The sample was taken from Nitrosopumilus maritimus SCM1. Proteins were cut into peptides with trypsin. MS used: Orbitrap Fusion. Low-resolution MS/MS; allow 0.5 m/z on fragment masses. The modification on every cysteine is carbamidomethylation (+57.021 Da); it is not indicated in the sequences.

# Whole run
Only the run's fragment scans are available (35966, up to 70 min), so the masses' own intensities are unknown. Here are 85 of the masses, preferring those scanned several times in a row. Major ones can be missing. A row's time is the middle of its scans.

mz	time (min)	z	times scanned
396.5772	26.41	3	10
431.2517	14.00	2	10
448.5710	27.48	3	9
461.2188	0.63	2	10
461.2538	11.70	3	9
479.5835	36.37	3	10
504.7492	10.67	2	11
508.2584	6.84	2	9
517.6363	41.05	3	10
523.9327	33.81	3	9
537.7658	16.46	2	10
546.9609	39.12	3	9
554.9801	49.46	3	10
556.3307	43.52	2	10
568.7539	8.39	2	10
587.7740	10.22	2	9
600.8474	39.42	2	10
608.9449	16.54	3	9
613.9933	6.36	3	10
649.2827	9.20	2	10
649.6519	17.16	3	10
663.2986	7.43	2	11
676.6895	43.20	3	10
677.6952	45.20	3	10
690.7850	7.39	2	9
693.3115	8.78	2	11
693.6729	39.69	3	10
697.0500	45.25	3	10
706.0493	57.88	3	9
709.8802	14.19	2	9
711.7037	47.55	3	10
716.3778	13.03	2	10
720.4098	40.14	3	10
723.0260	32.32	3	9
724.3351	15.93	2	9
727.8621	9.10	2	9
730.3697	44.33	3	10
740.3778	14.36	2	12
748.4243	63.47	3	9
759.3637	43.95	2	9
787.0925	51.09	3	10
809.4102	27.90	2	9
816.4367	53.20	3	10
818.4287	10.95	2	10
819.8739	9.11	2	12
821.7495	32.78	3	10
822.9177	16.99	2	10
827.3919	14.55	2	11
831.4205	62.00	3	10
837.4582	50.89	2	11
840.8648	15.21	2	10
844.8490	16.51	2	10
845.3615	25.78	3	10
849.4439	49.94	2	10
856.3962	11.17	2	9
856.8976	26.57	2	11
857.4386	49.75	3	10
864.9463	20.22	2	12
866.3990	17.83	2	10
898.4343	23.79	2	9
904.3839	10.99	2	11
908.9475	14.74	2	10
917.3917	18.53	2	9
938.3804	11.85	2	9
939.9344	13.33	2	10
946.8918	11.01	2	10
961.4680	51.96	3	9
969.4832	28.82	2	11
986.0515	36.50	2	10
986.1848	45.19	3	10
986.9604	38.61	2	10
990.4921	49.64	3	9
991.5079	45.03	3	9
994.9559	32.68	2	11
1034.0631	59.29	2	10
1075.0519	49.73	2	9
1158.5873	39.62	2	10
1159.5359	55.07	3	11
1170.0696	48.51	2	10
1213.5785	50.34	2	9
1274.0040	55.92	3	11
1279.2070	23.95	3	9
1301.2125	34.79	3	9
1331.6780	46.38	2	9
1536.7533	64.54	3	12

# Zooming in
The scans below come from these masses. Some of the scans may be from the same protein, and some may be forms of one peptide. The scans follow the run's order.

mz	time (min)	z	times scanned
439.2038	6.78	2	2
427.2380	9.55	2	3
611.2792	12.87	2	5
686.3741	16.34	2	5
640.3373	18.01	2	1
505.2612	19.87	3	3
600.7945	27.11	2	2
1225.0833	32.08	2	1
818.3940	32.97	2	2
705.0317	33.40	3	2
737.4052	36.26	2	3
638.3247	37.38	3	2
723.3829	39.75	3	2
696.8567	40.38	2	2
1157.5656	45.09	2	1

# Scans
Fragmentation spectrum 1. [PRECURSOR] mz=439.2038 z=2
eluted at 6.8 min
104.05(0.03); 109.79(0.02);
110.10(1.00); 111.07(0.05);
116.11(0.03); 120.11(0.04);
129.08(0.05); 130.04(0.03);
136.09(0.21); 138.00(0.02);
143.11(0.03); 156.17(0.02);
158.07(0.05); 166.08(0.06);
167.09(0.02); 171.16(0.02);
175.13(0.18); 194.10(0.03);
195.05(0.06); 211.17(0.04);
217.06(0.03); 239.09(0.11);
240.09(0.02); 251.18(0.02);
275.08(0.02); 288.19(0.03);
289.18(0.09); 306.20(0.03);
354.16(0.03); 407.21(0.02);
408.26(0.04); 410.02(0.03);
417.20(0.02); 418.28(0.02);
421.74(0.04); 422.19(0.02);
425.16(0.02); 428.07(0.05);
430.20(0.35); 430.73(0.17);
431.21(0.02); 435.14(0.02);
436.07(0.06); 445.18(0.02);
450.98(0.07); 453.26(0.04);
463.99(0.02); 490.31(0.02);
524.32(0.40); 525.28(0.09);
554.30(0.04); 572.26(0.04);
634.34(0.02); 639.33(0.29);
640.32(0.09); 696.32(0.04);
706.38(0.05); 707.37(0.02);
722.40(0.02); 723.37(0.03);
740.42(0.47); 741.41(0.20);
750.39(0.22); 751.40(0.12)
Call: HTDAFMR (prob. 99%)
Assigned peaks: 104.05 (imm. M), 120.11 (imm. F), 175.13 (y1), 211.17 (a2), 239.09 (b2), 288.19 (y2-H2O), 289.18 (y2-NH3), 306.20 (y2), 354.16 (b3), 407.21 (b4-H2O), 425.16 (b4), 430.20 (precursor-H2O++), 453.26 (y3), 524.32 (y4), 525.28 (y4 iso1), 554.30 (b5-H2O), 572.26 (b5), 639.33 (y5), 640.32 (y5 iso1), 722.40 (y6-H2O), 723.37 (y6-NH3), 740.42 (y6), 741.41 (y6 iso1)

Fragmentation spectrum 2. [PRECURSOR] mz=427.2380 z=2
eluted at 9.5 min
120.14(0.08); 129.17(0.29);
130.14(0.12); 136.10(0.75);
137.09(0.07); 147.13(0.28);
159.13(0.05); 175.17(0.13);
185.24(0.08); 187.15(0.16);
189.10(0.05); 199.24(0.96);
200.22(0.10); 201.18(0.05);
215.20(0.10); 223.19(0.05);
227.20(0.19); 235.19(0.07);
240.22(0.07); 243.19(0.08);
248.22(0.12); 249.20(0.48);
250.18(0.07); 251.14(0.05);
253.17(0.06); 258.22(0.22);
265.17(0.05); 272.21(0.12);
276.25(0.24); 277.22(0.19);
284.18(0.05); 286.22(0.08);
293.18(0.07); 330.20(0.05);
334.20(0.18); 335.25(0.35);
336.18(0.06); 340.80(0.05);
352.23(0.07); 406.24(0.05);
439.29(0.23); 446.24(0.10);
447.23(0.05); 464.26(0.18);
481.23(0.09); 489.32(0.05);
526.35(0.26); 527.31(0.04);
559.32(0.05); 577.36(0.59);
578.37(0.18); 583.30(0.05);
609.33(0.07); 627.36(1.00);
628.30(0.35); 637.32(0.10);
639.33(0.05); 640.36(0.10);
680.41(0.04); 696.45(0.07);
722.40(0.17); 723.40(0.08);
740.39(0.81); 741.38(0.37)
Call: LLTSYEK (prob. 99%)
Assigned peaks: 129.17 (y1-H2O), 136.10 (imm. Y), 147.13 (y1), 199.24 (a2), 227.20 (b2), 258.22 (y2-H2O), 276.25 (y2), 439.29 (y3), 526.35 (y4), 527.31 (y4 iso1), 609.33 (y5-H2O), 627.36 (y5), 628.30 (y5 iso1), 722.40 (y6-H2O), 740.39 (y6), 741.38 (y6 iso1)

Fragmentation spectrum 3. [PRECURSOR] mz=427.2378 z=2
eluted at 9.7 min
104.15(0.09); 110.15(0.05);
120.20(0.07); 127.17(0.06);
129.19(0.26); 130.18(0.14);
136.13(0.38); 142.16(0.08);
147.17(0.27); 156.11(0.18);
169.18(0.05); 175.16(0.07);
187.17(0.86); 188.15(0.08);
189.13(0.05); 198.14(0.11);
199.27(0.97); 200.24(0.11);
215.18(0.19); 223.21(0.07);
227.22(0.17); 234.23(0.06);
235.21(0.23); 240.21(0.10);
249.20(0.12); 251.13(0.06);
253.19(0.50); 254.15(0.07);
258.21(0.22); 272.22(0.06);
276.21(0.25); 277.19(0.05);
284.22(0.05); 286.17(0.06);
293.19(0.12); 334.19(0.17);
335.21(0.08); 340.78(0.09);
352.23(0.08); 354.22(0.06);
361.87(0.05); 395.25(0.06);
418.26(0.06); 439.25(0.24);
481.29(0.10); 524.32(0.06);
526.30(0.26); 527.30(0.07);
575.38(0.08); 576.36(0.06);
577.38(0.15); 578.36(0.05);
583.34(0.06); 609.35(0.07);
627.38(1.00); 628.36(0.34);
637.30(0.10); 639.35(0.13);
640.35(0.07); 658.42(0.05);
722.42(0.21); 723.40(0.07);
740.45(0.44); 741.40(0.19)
The same precursor as scan 2 and at about the same time. Recurring here: that scan's b2, y1, y2, y3, y4, y5 and y6.
Call: LLTSYEK (prob. 99%)
Assigned peaks: 129.19 (y1-H2O), 136.13 (imm. Y), 147.17 (y1), 199.27 (a2), 227.22 (b2), 258.21 (y2-H2O), 276.21 (y2), 418.26 (precursor-H2O++), 439.25 (y3), 526.30 (y4), 527.30 (y4 iso1), 578.36 (b5), 609.35 (y5-H2O), 627.38 (y5), 628.36 (y5 iso1), 722.42 (y6-H2O), 740.45 (y6), 741.40 (y6 iso1)

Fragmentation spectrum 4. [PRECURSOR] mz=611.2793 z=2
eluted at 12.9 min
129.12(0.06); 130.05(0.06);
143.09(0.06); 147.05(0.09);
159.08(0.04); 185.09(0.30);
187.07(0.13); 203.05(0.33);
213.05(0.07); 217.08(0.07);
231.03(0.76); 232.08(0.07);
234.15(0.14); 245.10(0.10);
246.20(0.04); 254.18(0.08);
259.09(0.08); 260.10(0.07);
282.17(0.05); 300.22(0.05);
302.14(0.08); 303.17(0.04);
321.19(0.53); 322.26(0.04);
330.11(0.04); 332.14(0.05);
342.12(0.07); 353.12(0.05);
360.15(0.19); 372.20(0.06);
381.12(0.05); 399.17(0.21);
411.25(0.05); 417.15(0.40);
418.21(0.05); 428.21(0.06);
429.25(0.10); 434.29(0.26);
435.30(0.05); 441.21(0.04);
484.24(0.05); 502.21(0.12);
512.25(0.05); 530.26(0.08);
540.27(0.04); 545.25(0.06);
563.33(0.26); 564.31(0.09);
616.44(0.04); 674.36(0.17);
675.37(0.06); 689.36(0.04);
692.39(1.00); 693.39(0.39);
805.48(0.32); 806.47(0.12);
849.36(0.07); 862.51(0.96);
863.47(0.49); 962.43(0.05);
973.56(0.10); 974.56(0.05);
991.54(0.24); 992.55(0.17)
Call: DDEGIEEISSK (prob. 99%)
Assigned peaks: 129.12 (y1-H2O), 130.05 (y1-NH3), 147.05 (y1), 203.05 (a2), 213.05 (b2-H2O), 217.08 (y2-NH3), 231.03 (b2), 234.15 (y2), 282.17 (y5++), 321.19 (y3), 332.14 (a3), 342.12 (b3-H2O), 360.15 (b3), 399.17 (b4-H2O), 417.15 (b4), 418.21 (b4 iso1), 434.29 (y4), 435.30 (y4 iso1), 502.21 (a5), 512.25 (b5-H2O), 530.26 (b5), 563.33 (y5), 564.31 (y5 iso1), 674.36 (y6-H2O), 692.39 (y6), 693.39 (y6 iso1), 805.48 (y7), 806.47 (y7 iso1), 862.51 (y8), 863.47 (y8 iso1), 973.56 (y9-H2O), 991.54 (y9), 992.55 (y9 iso1)

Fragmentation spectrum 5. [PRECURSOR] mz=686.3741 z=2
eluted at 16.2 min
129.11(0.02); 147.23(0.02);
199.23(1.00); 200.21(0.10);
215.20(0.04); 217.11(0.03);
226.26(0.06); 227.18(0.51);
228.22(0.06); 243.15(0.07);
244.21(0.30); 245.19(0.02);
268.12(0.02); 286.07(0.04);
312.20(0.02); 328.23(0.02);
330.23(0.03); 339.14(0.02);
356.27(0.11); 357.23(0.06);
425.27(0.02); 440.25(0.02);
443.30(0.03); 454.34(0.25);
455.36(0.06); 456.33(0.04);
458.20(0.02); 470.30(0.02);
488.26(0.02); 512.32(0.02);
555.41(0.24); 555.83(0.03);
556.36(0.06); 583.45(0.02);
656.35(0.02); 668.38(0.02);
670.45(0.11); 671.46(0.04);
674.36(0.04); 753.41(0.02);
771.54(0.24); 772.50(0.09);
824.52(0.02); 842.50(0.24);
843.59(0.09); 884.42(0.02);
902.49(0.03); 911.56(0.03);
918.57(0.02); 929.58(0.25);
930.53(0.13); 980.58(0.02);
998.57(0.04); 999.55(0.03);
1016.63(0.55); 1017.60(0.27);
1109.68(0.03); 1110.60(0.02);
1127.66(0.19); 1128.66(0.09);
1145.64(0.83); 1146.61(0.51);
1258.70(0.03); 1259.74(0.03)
Call: LIESSATDTPLPK (prob. 99%)
Assigned peaks: 147.23 (y1), 199.23 (a2), 226.26 (y2-H2O), 227.18 (b2), 244.21 (y2), 356.27 (b3), 425.27 (b4-H2O), 443.30 (b4), 454.34 (y4), 455.36 (y4 iso1), 512.32 (b5-H2O), 555.41 (y5), 583.45 (b6-H2O), 670.45 (y6), 671.46 (y6 iso1), 674.36 (a7), 753.41 (y7-H2O), 771.54 (y7), 772.50 (y7 iso1), 824.52 (y8-H2O), 842.50 (y8), 843.59 (y8 iso1), 911.56 (y9-H2O), 918.57 (b9), 929.58 (y9), 930.53 (y9 iso1), 1016.63 (y10), 1017.60 (y10 iso1), 1127.66 (y11-H2O), 1145.64 (y11), 1146.61 (y11 iso1), 1258.70 (y12), 1259.74 (y12 iso1)

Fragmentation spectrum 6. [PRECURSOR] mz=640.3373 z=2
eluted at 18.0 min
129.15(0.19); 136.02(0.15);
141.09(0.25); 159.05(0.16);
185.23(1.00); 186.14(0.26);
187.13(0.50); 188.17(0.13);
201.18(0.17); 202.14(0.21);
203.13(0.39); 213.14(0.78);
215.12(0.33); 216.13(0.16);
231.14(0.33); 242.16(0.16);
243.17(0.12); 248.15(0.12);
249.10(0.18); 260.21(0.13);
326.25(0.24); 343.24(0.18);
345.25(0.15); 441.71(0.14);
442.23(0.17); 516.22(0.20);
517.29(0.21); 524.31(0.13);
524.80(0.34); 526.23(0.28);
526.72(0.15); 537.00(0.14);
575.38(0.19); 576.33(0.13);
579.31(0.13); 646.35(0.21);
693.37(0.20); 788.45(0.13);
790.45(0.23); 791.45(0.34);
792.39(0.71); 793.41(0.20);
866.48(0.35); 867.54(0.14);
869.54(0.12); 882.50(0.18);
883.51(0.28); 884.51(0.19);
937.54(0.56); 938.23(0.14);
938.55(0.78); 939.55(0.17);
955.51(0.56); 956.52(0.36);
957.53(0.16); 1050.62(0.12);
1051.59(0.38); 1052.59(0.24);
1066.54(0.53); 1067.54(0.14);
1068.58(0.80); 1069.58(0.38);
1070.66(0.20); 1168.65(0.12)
Call: TLQFSQTAEVR (prob. 90%)
Assigned peaks: 187.13 (a2), 215.12 (b2), 326.25 (b3-NH3), 343.24 (b3), 575.38 (y5), 788.45 (b7-H2O), 790.45 (y7), 937.54 (y8)

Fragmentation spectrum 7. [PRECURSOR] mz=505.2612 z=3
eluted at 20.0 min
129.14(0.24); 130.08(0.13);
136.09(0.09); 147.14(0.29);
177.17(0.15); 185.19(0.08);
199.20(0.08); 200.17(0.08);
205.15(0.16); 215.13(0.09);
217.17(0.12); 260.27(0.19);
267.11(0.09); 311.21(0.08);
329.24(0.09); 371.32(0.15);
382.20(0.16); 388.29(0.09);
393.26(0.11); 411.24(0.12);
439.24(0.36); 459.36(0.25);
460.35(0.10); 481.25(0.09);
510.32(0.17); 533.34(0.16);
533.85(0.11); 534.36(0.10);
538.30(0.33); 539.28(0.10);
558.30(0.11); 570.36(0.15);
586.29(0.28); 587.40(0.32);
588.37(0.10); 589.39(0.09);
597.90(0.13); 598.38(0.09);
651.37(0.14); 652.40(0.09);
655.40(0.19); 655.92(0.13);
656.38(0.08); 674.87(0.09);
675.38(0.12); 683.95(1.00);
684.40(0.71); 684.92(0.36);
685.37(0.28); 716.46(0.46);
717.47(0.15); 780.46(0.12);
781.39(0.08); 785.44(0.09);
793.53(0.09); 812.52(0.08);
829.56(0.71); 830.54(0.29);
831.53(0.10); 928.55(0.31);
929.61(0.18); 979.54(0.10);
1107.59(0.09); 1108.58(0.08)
Call: FGDEHVLEQAQIK (prob. 99%)
Assigned peaks: 129.14 (y1-H2O), 147.14 (y1), 177.17 (a2), 205.15 (b2), 260.27 (y2), 371.32 (y3-NH3), 388.29 (y3), 459.36 (y4), 460.35 (y4 iso1), 533.34 (y9++), 558.30 (a5), 570.36 (y5-NH3), 586.29 (b5), 587.40 (y5), 588.37 (y5 iso1), 597.90 (y10++), 655.40 (y11++), 683.95 (y12++), 716.46 (y6), 717.47 (y6 iso1), 780.46 (b7-H2O), 812.52 (y7-NH3), 829.56 (y7), 830.54 (y7 iso1), 928.55 (y8), 929.61 (y8 iso1)

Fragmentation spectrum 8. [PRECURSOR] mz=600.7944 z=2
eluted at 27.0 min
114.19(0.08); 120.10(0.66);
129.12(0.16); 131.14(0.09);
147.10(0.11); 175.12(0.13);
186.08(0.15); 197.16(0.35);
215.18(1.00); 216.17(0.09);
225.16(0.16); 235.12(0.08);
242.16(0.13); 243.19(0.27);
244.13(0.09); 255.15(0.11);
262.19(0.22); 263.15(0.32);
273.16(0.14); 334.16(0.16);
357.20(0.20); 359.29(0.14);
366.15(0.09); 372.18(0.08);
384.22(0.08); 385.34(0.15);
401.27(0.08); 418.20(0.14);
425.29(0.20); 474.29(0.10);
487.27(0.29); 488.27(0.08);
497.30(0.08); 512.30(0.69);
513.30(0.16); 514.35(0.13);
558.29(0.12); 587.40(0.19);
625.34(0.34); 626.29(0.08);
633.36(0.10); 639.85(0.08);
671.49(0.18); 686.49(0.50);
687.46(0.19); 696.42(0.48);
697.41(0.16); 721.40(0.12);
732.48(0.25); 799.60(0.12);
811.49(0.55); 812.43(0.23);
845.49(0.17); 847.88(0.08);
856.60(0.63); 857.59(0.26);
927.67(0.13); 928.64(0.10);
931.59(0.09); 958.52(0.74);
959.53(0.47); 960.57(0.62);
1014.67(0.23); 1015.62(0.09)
Call: EIFDAISYDK (prob. 99%)
Assigned peaks: 120.10 (imm. F), 129.12 (y1-H2O), 147.10 (y1), 215.18 (a2), 225.16 (b2-H2O), 243.19 (b2), 262.19 (y2), 372.18 (b3-H2O), 425.29 (y3), 487.27 (b4-H2O), 488.27 (b4-H2O iso1), 512.30 (y4), 513.30 (y4 iso1), 558.29 (b5-H2O), 625.34 (y5), 626.29 (y5 iso1), 671.49 (b6-H2O), 696.42 (y6), 697.41 (y6 iso1), 811.49 (y7), 812.43 (y7 iso1), 958.52 (y8), 959.53 (y8 iso1)

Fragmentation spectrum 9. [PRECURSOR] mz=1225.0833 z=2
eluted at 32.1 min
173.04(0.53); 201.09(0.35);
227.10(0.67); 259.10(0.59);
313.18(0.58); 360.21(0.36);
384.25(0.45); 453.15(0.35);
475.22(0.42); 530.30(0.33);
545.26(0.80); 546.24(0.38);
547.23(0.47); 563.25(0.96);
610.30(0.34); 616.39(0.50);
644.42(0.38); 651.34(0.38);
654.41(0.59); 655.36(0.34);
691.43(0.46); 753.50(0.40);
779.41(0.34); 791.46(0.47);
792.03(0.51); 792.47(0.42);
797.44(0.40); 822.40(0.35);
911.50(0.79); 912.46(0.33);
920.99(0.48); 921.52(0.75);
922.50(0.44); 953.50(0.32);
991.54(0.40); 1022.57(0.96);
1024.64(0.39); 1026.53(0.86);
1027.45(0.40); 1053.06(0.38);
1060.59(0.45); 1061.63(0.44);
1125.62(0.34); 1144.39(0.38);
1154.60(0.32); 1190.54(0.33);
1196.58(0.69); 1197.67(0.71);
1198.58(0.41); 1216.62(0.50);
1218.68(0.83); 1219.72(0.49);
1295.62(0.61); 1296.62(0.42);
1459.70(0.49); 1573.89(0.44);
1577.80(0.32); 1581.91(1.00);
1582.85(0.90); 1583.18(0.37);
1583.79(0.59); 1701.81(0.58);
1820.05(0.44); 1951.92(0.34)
Call: GDSGEVVIDLDKDDEGIEEISSK (prob. 90%)
Assigned peaks: 173.04 (b2), 545.26 (b6), 546.24 (b6 iso1), 563.25 (y5), 644.42 (b7), 991.54 (y9), 1196.58 (y22++), 1577.80 (y14)

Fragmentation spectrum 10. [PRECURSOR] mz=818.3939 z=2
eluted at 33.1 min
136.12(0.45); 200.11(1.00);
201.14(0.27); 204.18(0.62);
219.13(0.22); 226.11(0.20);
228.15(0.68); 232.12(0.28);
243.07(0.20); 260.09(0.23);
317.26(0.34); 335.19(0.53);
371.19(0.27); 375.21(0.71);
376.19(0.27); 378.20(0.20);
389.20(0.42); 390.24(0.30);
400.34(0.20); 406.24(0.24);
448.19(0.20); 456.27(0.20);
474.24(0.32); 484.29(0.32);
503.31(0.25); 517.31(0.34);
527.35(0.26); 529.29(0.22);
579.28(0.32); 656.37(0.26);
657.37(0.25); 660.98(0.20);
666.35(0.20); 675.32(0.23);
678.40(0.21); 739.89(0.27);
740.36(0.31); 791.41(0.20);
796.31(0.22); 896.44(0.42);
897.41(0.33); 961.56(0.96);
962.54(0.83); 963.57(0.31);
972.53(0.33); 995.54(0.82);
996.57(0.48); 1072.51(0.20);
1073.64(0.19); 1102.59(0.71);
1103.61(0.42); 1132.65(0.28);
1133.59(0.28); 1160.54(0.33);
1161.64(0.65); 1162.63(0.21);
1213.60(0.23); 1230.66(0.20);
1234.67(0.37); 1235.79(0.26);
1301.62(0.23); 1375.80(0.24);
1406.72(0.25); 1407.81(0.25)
Call: YGNAQGQDLWDAIGK (prob. 90%)
Assigned peaks: 204.18 (y2), 317.26 (y3), 335.19 (b3), 371.19 (y4-NH3), 378.20 (a4), 389.20 (b4-NH3), 406.24 (b4), 503.31 (y5), 517.31 (b5-NH3), 1102.59 (y10), 1103.61 (y10 iso1), 1213.60 (y11-NH3), 1230.66 (y11), 1301.62 (y12 or b12-H2O)

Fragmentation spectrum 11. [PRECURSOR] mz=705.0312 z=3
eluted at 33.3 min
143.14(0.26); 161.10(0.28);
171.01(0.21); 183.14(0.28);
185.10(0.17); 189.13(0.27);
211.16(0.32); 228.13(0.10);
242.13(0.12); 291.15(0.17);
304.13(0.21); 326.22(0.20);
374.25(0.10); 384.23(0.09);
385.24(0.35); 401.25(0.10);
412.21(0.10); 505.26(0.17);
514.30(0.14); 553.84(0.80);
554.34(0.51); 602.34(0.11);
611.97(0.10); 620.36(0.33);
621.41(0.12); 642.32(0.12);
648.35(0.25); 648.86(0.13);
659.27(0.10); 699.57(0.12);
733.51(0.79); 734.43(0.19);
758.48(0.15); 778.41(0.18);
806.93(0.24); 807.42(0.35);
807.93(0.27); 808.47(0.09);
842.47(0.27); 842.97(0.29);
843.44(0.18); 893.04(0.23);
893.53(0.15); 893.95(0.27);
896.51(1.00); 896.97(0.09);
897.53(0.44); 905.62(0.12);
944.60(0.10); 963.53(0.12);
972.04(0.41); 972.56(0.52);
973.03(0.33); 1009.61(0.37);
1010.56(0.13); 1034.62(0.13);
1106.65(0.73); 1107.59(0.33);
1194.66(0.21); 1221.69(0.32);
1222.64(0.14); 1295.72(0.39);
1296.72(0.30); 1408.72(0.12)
Call: AVGTTAGFITCEFSSAKPLR (prob. 99%)
Assigned peaks: 143.14 (a2), 171.01 (b2), 228.13 (b3), 385.24 (y3), 412.21 (b5-H2O), 648.35 (y11++ or y18+++), 758.48 (y7), 778.41 (y13++), 806.93 (y14++), 842.47 (y15++), 893.04 (y16++), 905.62 (y8), 972.04 (y18++), 1034.62 (y9), 1194.66 (y10), 1295.72 (y11), 1296.72 (y11 iso1), 1408.72 (y12)

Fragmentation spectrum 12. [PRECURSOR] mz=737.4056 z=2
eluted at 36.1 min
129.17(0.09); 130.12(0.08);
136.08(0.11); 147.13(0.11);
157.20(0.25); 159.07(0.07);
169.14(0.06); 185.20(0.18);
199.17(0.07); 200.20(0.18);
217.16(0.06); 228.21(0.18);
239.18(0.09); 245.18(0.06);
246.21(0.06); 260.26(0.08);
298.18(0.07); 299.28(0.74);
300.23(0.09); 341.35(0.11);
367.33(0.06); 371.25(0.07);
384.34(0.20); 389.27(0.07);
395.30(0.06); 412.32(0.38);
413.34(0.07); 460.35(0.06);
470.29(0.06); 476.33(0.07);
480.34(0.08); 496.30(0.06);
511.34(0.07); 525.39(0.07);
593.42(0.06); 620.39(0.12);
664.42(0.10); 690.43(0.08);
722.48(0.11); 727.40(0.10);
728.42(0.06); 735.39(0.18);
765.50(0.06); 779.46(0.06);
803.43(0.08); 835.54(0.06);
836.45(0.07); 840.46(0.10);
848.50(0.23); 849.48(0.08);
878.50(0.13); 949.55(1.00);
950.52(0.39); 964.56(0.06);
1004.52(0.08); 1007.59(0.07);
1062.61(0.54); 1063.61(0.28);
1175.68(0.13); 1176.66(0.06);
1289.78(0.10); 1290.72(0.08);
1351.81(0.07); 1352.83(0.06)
Call: AINLITLDCAEIK (prob. 99%)
Assigned peaks: 129.17 (y1-H2O), 147.13 (y1), 157.20 (a2), 185.20 (b2), 260.26 (y2), 299.28 (b3), 371.25 (y3-H2O), 384.34 (a4), 389.27 (y3), 395.30 (b4-NH3), 412.32 (b4), 413.34 (b4 iso1), 460.35 (y4), 525.39 (b5), 620.39 (y5), 722.48 (b7-NH3), 735.39 (y6), 836.45 (b8-H2O), 848.50 (y7), 849.48 (y7 iso1), 949.55 (y8), 950.52 (y8 iso1), 1062.61 (y9), 1063.61 (y9 iso1), 1175.68 (y10), 1176.66 (y10 iso1), 1289.78 (y11), 1290.72 (y11 iso1)

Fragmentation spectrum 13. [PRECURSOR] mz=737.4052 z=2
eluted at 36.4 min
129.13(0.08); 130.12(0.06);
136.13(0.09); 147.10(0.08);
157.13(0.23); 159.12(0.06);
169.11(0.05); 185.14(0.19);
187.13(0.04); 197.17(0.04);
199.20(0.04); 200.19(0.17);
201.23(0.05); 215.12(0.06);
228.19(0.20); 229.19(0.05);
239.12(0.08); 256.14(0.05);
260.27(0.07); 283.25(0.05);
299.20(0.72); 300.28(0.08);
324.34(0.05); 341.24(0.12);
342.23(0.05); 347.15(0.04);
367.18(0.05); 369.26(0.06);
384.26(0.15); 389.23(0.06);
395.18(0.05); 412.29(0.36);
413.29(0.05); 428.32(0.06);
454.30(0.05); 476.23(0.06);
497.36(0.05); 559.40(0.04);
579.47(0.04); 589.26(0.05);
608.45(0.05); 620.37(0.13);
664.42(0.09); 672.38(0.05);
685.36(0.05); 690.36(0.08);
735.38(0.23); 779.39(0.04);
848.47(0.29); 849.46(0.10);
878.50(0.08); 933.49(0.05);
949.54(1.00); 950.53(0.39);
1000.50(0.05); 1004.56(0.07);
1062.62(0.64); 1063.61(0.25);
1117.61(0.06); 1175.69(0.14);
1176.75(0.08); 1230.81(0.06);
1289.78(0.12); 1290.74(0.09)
The same precursor as scan 12 and at about the same time. The peaks in common include scan 12's y3, y5, y6, y7, y8, y9, y10 and y11.
Call: AINLITLDCAEIK (prob. 99%)
Assigned peaks: 129.13 (y1-H2O), 147.10 (y1), 157.13 (a2), 185.14 (b2), 260.27 (y2), 299.20 (b3), 384.26 (a4), 389.23 (y3), 395.18 (b4-NH3), 412.29 (b4), 413.29 (b4 iso1), 497.36 (a5), 608.45 (b6-H2O), 620.37 (y5), 735.38 (y6), 848.47 (y7), 849.46 (y7 iso1), 949.54 (y8), 950.53 (y8 iso1), 1062.62 (y9), 1063.61 (y9 iso1), 1175.69 (y10), 1176.75 (y10 iso1), 1289.78 (y11), 1290.74 (y11 iso1)

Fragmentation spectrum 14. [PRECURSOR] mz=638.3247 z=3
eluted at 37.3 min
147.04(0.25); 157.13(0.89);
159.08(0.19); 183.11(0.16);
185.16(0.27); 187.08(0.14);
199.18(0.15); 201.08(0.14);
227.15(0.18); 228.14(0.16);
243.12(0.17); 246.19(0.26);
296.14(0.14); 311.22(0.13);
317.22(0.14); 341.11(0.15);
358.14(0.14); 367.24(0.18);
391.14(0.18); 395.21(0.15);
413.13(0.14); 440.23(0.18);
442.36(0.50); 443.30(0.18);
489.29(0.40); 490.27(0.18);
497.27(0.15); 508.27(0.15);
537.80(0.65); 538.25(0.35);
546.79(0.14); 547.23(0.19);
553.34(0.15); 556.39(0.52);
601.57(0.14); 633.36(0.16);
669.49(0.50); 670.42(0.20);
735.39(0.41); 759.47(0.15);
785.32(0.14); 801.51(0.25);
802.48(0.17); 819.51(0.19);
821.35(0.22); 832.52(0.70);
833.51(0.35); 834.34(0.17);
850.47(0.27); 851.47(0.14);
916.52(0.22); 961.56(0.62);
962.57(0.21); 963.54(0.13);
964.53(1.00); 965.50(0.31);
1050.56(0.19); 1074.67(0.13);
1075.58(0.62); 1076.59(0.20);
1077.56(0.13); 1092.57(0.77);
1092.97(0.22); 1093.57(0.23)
Call: EDSVGTYSLEYLNPVVK (prob. 99%)
Assigned peaks: 147.04 (y1), 227.15 (b2-H2O), 246.19 (y2), 442.36 (y4), 443.30 (y4 iso1), 537.80 (y9++), 556.39 (y5), 669.49 (y6), 670.42 (y6 iso1), 821.35 (b8-H2O), 832.52 (y7), 833.51 (y7 iso1), 961.56 (y8), 962.57 (y8 iso1), 1074.67 (y9)

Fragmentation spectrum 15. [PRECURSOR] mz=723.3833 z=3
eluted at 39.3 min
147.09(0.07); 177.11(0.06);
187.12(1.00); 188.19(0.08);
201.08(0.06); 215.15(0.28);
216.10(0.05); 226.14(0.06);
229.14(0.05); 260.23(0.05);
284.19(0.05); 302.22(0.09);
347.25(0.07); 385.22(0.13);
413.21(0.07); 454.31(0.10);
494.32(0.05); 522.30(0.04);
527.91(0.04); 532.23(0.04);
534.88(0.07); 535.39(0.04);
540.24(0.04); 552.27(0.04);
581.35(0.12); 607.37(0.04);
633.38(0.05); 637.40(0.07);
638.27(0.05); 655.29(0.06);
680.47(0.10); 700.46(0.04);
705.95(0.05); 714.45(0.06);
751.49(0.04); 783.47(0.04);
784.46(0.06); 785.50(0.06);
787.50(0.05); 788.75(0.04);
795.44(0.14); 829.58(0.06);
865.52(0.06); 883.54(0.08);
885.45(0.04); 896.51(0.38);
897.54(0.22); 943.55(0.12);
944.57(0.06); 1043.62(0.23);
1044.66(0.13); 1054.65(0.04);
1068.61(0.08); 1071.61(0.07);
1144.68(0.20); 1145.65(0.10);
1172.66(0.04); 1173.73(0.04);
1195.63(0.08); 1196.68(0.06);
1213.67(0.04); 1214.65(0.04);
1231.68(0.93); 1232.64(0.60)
Call: QPGFPQIDITQNNNDLIIK (prob. 99%)
Assigned peaks: 147.09 (y1), 187.12 (y3++), 226.14 (b2), 260.23 (y2), 413.21 (b4-NH3), 637.40 (b6-H2O), 655.29 (b6), 751.49 (b7-NH3), 784.46 (b14++), 829.58 (y7), 865.52 (b8-H2O), 883.54 (b8), 943.55 (y8), 944.57 (y8 iso1), 1071.61 (y9), 1172.66 (y10), 1173.73 (y10 iso1)

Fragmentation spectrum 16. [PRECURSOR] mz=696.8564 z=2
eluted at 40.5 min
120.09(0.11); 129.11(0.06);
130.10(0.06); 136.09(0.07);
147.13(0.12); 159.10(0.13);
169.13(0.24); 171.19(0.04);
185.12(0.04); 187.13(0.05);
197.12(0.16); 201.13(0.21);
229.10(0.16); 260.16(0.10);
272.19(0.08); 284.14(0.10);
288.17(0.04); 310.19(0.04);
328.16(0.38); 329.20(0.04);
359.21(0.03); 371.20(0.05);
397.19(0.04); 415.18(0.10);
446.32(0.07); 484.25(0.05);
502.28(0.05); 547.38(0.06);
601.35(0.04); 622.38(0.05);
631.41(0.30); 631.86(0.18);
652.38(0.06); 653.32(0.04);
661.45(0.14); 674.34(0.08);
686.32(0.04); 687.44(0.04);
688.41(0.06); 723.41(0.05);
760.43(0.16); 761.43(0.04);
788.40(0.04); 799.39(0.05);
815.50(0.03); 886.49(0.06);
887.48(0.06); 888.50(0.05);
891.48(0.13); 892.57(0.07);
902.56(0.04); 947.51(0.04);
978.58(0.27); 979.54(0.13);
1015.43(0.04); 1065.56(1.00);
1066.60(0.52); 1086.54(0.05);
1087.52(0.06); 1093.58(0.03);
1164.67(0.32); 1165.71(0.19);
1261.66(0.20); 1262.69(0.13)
Call: MPVSSMVNTWLK (prob. 99%)
Assigned peaks: 129.11 (y1-H2O), 147.13 (y1), 159.10 (imm. W), 201.13 (a2), 229.10 (b2), 260.16 (y2), 310.19 (b3-H2O), 328.16 (b3), 397.19 (b4-H2O), 415.18 (b4), 446.32 (y3), 484.25 (b5-H2O), 502.28 (b5), 547.38 (y4), 631.41 (y11++), 661.45 (y5), 760.43 (y6), 761.43 (y6 iso1), 891.48 (y7), 892.57 (y7 iso1), 947.51 (b9), 978.58 (y8), 979.54 (y8 iso1), 1065.56 (y9), 1066.60 (y9 iso1), 1164.67 (y10), 1165.71 (y10 iso1), 1261.66 (y11), 1262.69 (y11 iso1)

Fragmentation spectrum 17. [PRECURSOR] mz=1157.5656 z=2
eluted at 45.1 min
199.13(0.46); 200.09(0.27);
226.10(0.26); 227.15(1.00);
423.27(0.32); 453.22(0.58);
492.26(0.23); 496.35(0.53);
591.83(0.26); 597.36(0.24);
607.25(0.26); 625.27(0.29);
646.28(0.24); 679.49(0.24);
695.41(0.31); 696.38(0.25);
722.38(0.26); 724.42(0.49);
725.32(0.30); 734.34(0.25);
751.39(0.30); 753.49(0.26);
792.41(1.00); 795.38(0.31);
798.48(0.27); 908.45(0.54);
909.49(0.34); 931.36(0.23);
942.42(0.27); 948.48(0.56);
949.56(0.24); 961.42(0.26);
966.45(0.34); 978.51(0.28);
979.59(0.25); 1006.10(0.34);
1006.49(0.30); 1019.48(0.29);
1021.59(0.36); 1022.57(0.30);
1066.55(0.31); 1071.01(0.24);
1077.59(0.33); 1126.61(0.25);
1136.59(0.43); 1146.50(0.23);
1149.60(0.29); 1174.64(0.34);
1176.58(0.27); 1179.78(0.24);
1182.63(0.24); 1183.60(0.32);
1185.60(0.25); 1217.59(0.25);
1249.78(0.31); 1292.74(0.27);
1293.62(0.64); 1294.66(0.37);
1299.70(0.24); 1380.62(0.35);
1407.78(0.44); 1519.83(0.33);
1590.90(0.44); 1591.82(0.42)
Call: GMDPSHVALIDISWPNSAFEK (prob. 99%)
Assigned peaks: 423.27 (y3), 597.36 (a6), 607.25 (b6-H2O), 625.27 (b6), 695.41 (y6), 724.42 (b7), 725.32 (b7 iso1), 751.39 (y13-H2O++), 792.41 (y7), 795.38 (b8), 908.45 (b9), 909.49 (b9 iso1), 961.42 (y8-NH3), 978.51 (y8), 1006.10 (y18++), 1021.59 (b10), 1136.59 (b11), 1249.78 (b12), 1293.62 (y11), 1294.66 (y11 iso1), 1519.83 (y13), 1590.90 (y14), 1591.82 (y14 iso1)

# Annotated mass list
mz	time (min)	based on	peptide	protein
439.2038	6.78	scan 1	HTDAFMR	Aminopeptidase (A9A2E2)
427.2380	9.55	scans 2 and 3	LLTSYEK	Aminopeptidase (A9A2E2)
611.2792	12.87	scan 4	DDEGIEEISSK	pcn
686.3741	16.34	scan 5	LIESSATDTPLPK	pcn
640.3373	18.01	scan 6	TLQFSQTAEVR	Aminopeptidase (A9A2E2)
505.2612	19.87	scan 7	FGDEHVLEQAQIK	Aminopeptidase (A9A2E2)
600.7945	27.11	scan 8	EIFDAISYDK	Aminopeptidase (A9A2E2)
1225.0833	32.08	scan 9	GDSGEVVIDLDKDDEGIEEISSK	pcn
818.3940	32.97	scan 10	YGNAQGQDLWDAIGK	Aminopeptidase (A9A2E2)
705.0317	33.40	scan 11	AVGTTAGFITCEFSSAKPLR	pcn
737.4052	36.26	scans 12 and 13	AINLITLDCAEIK	Aminopeptidase (A9A2E2)
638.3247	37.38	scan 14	EDSVGTYSLEYLNPVVK	pcn
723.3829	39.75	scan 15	QPGFPQIDITQNNNDLIIK	Aminopeptidase (A9A2E2)
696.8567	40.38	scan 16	MPVSSMVNTWLK	Aminopeptidase (A9A2E2)
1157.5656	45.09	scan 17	GMDPSHVALIDISWPNSAFEK	pcn

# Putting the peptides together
- Scans 1, 2, 3, 6, 7, 8, 10, 12, 13, 15 and 16: 9 peptides of Aminopeptidase (Nmar_0957, A9A2E2). These scans cover residues 34-46, 225-231, 368-377, 407-421, 425-455, 625-631, 641-653 and 720-730 of its 830 residues.
- Scans 4, 5, 9, 11, 14 and 17: 6 peptides of DNA polymerase sliding clamp (pcn, A9A2X4). These scans cover residues 40-60, 113-125 and 168-227 of its 248 residues.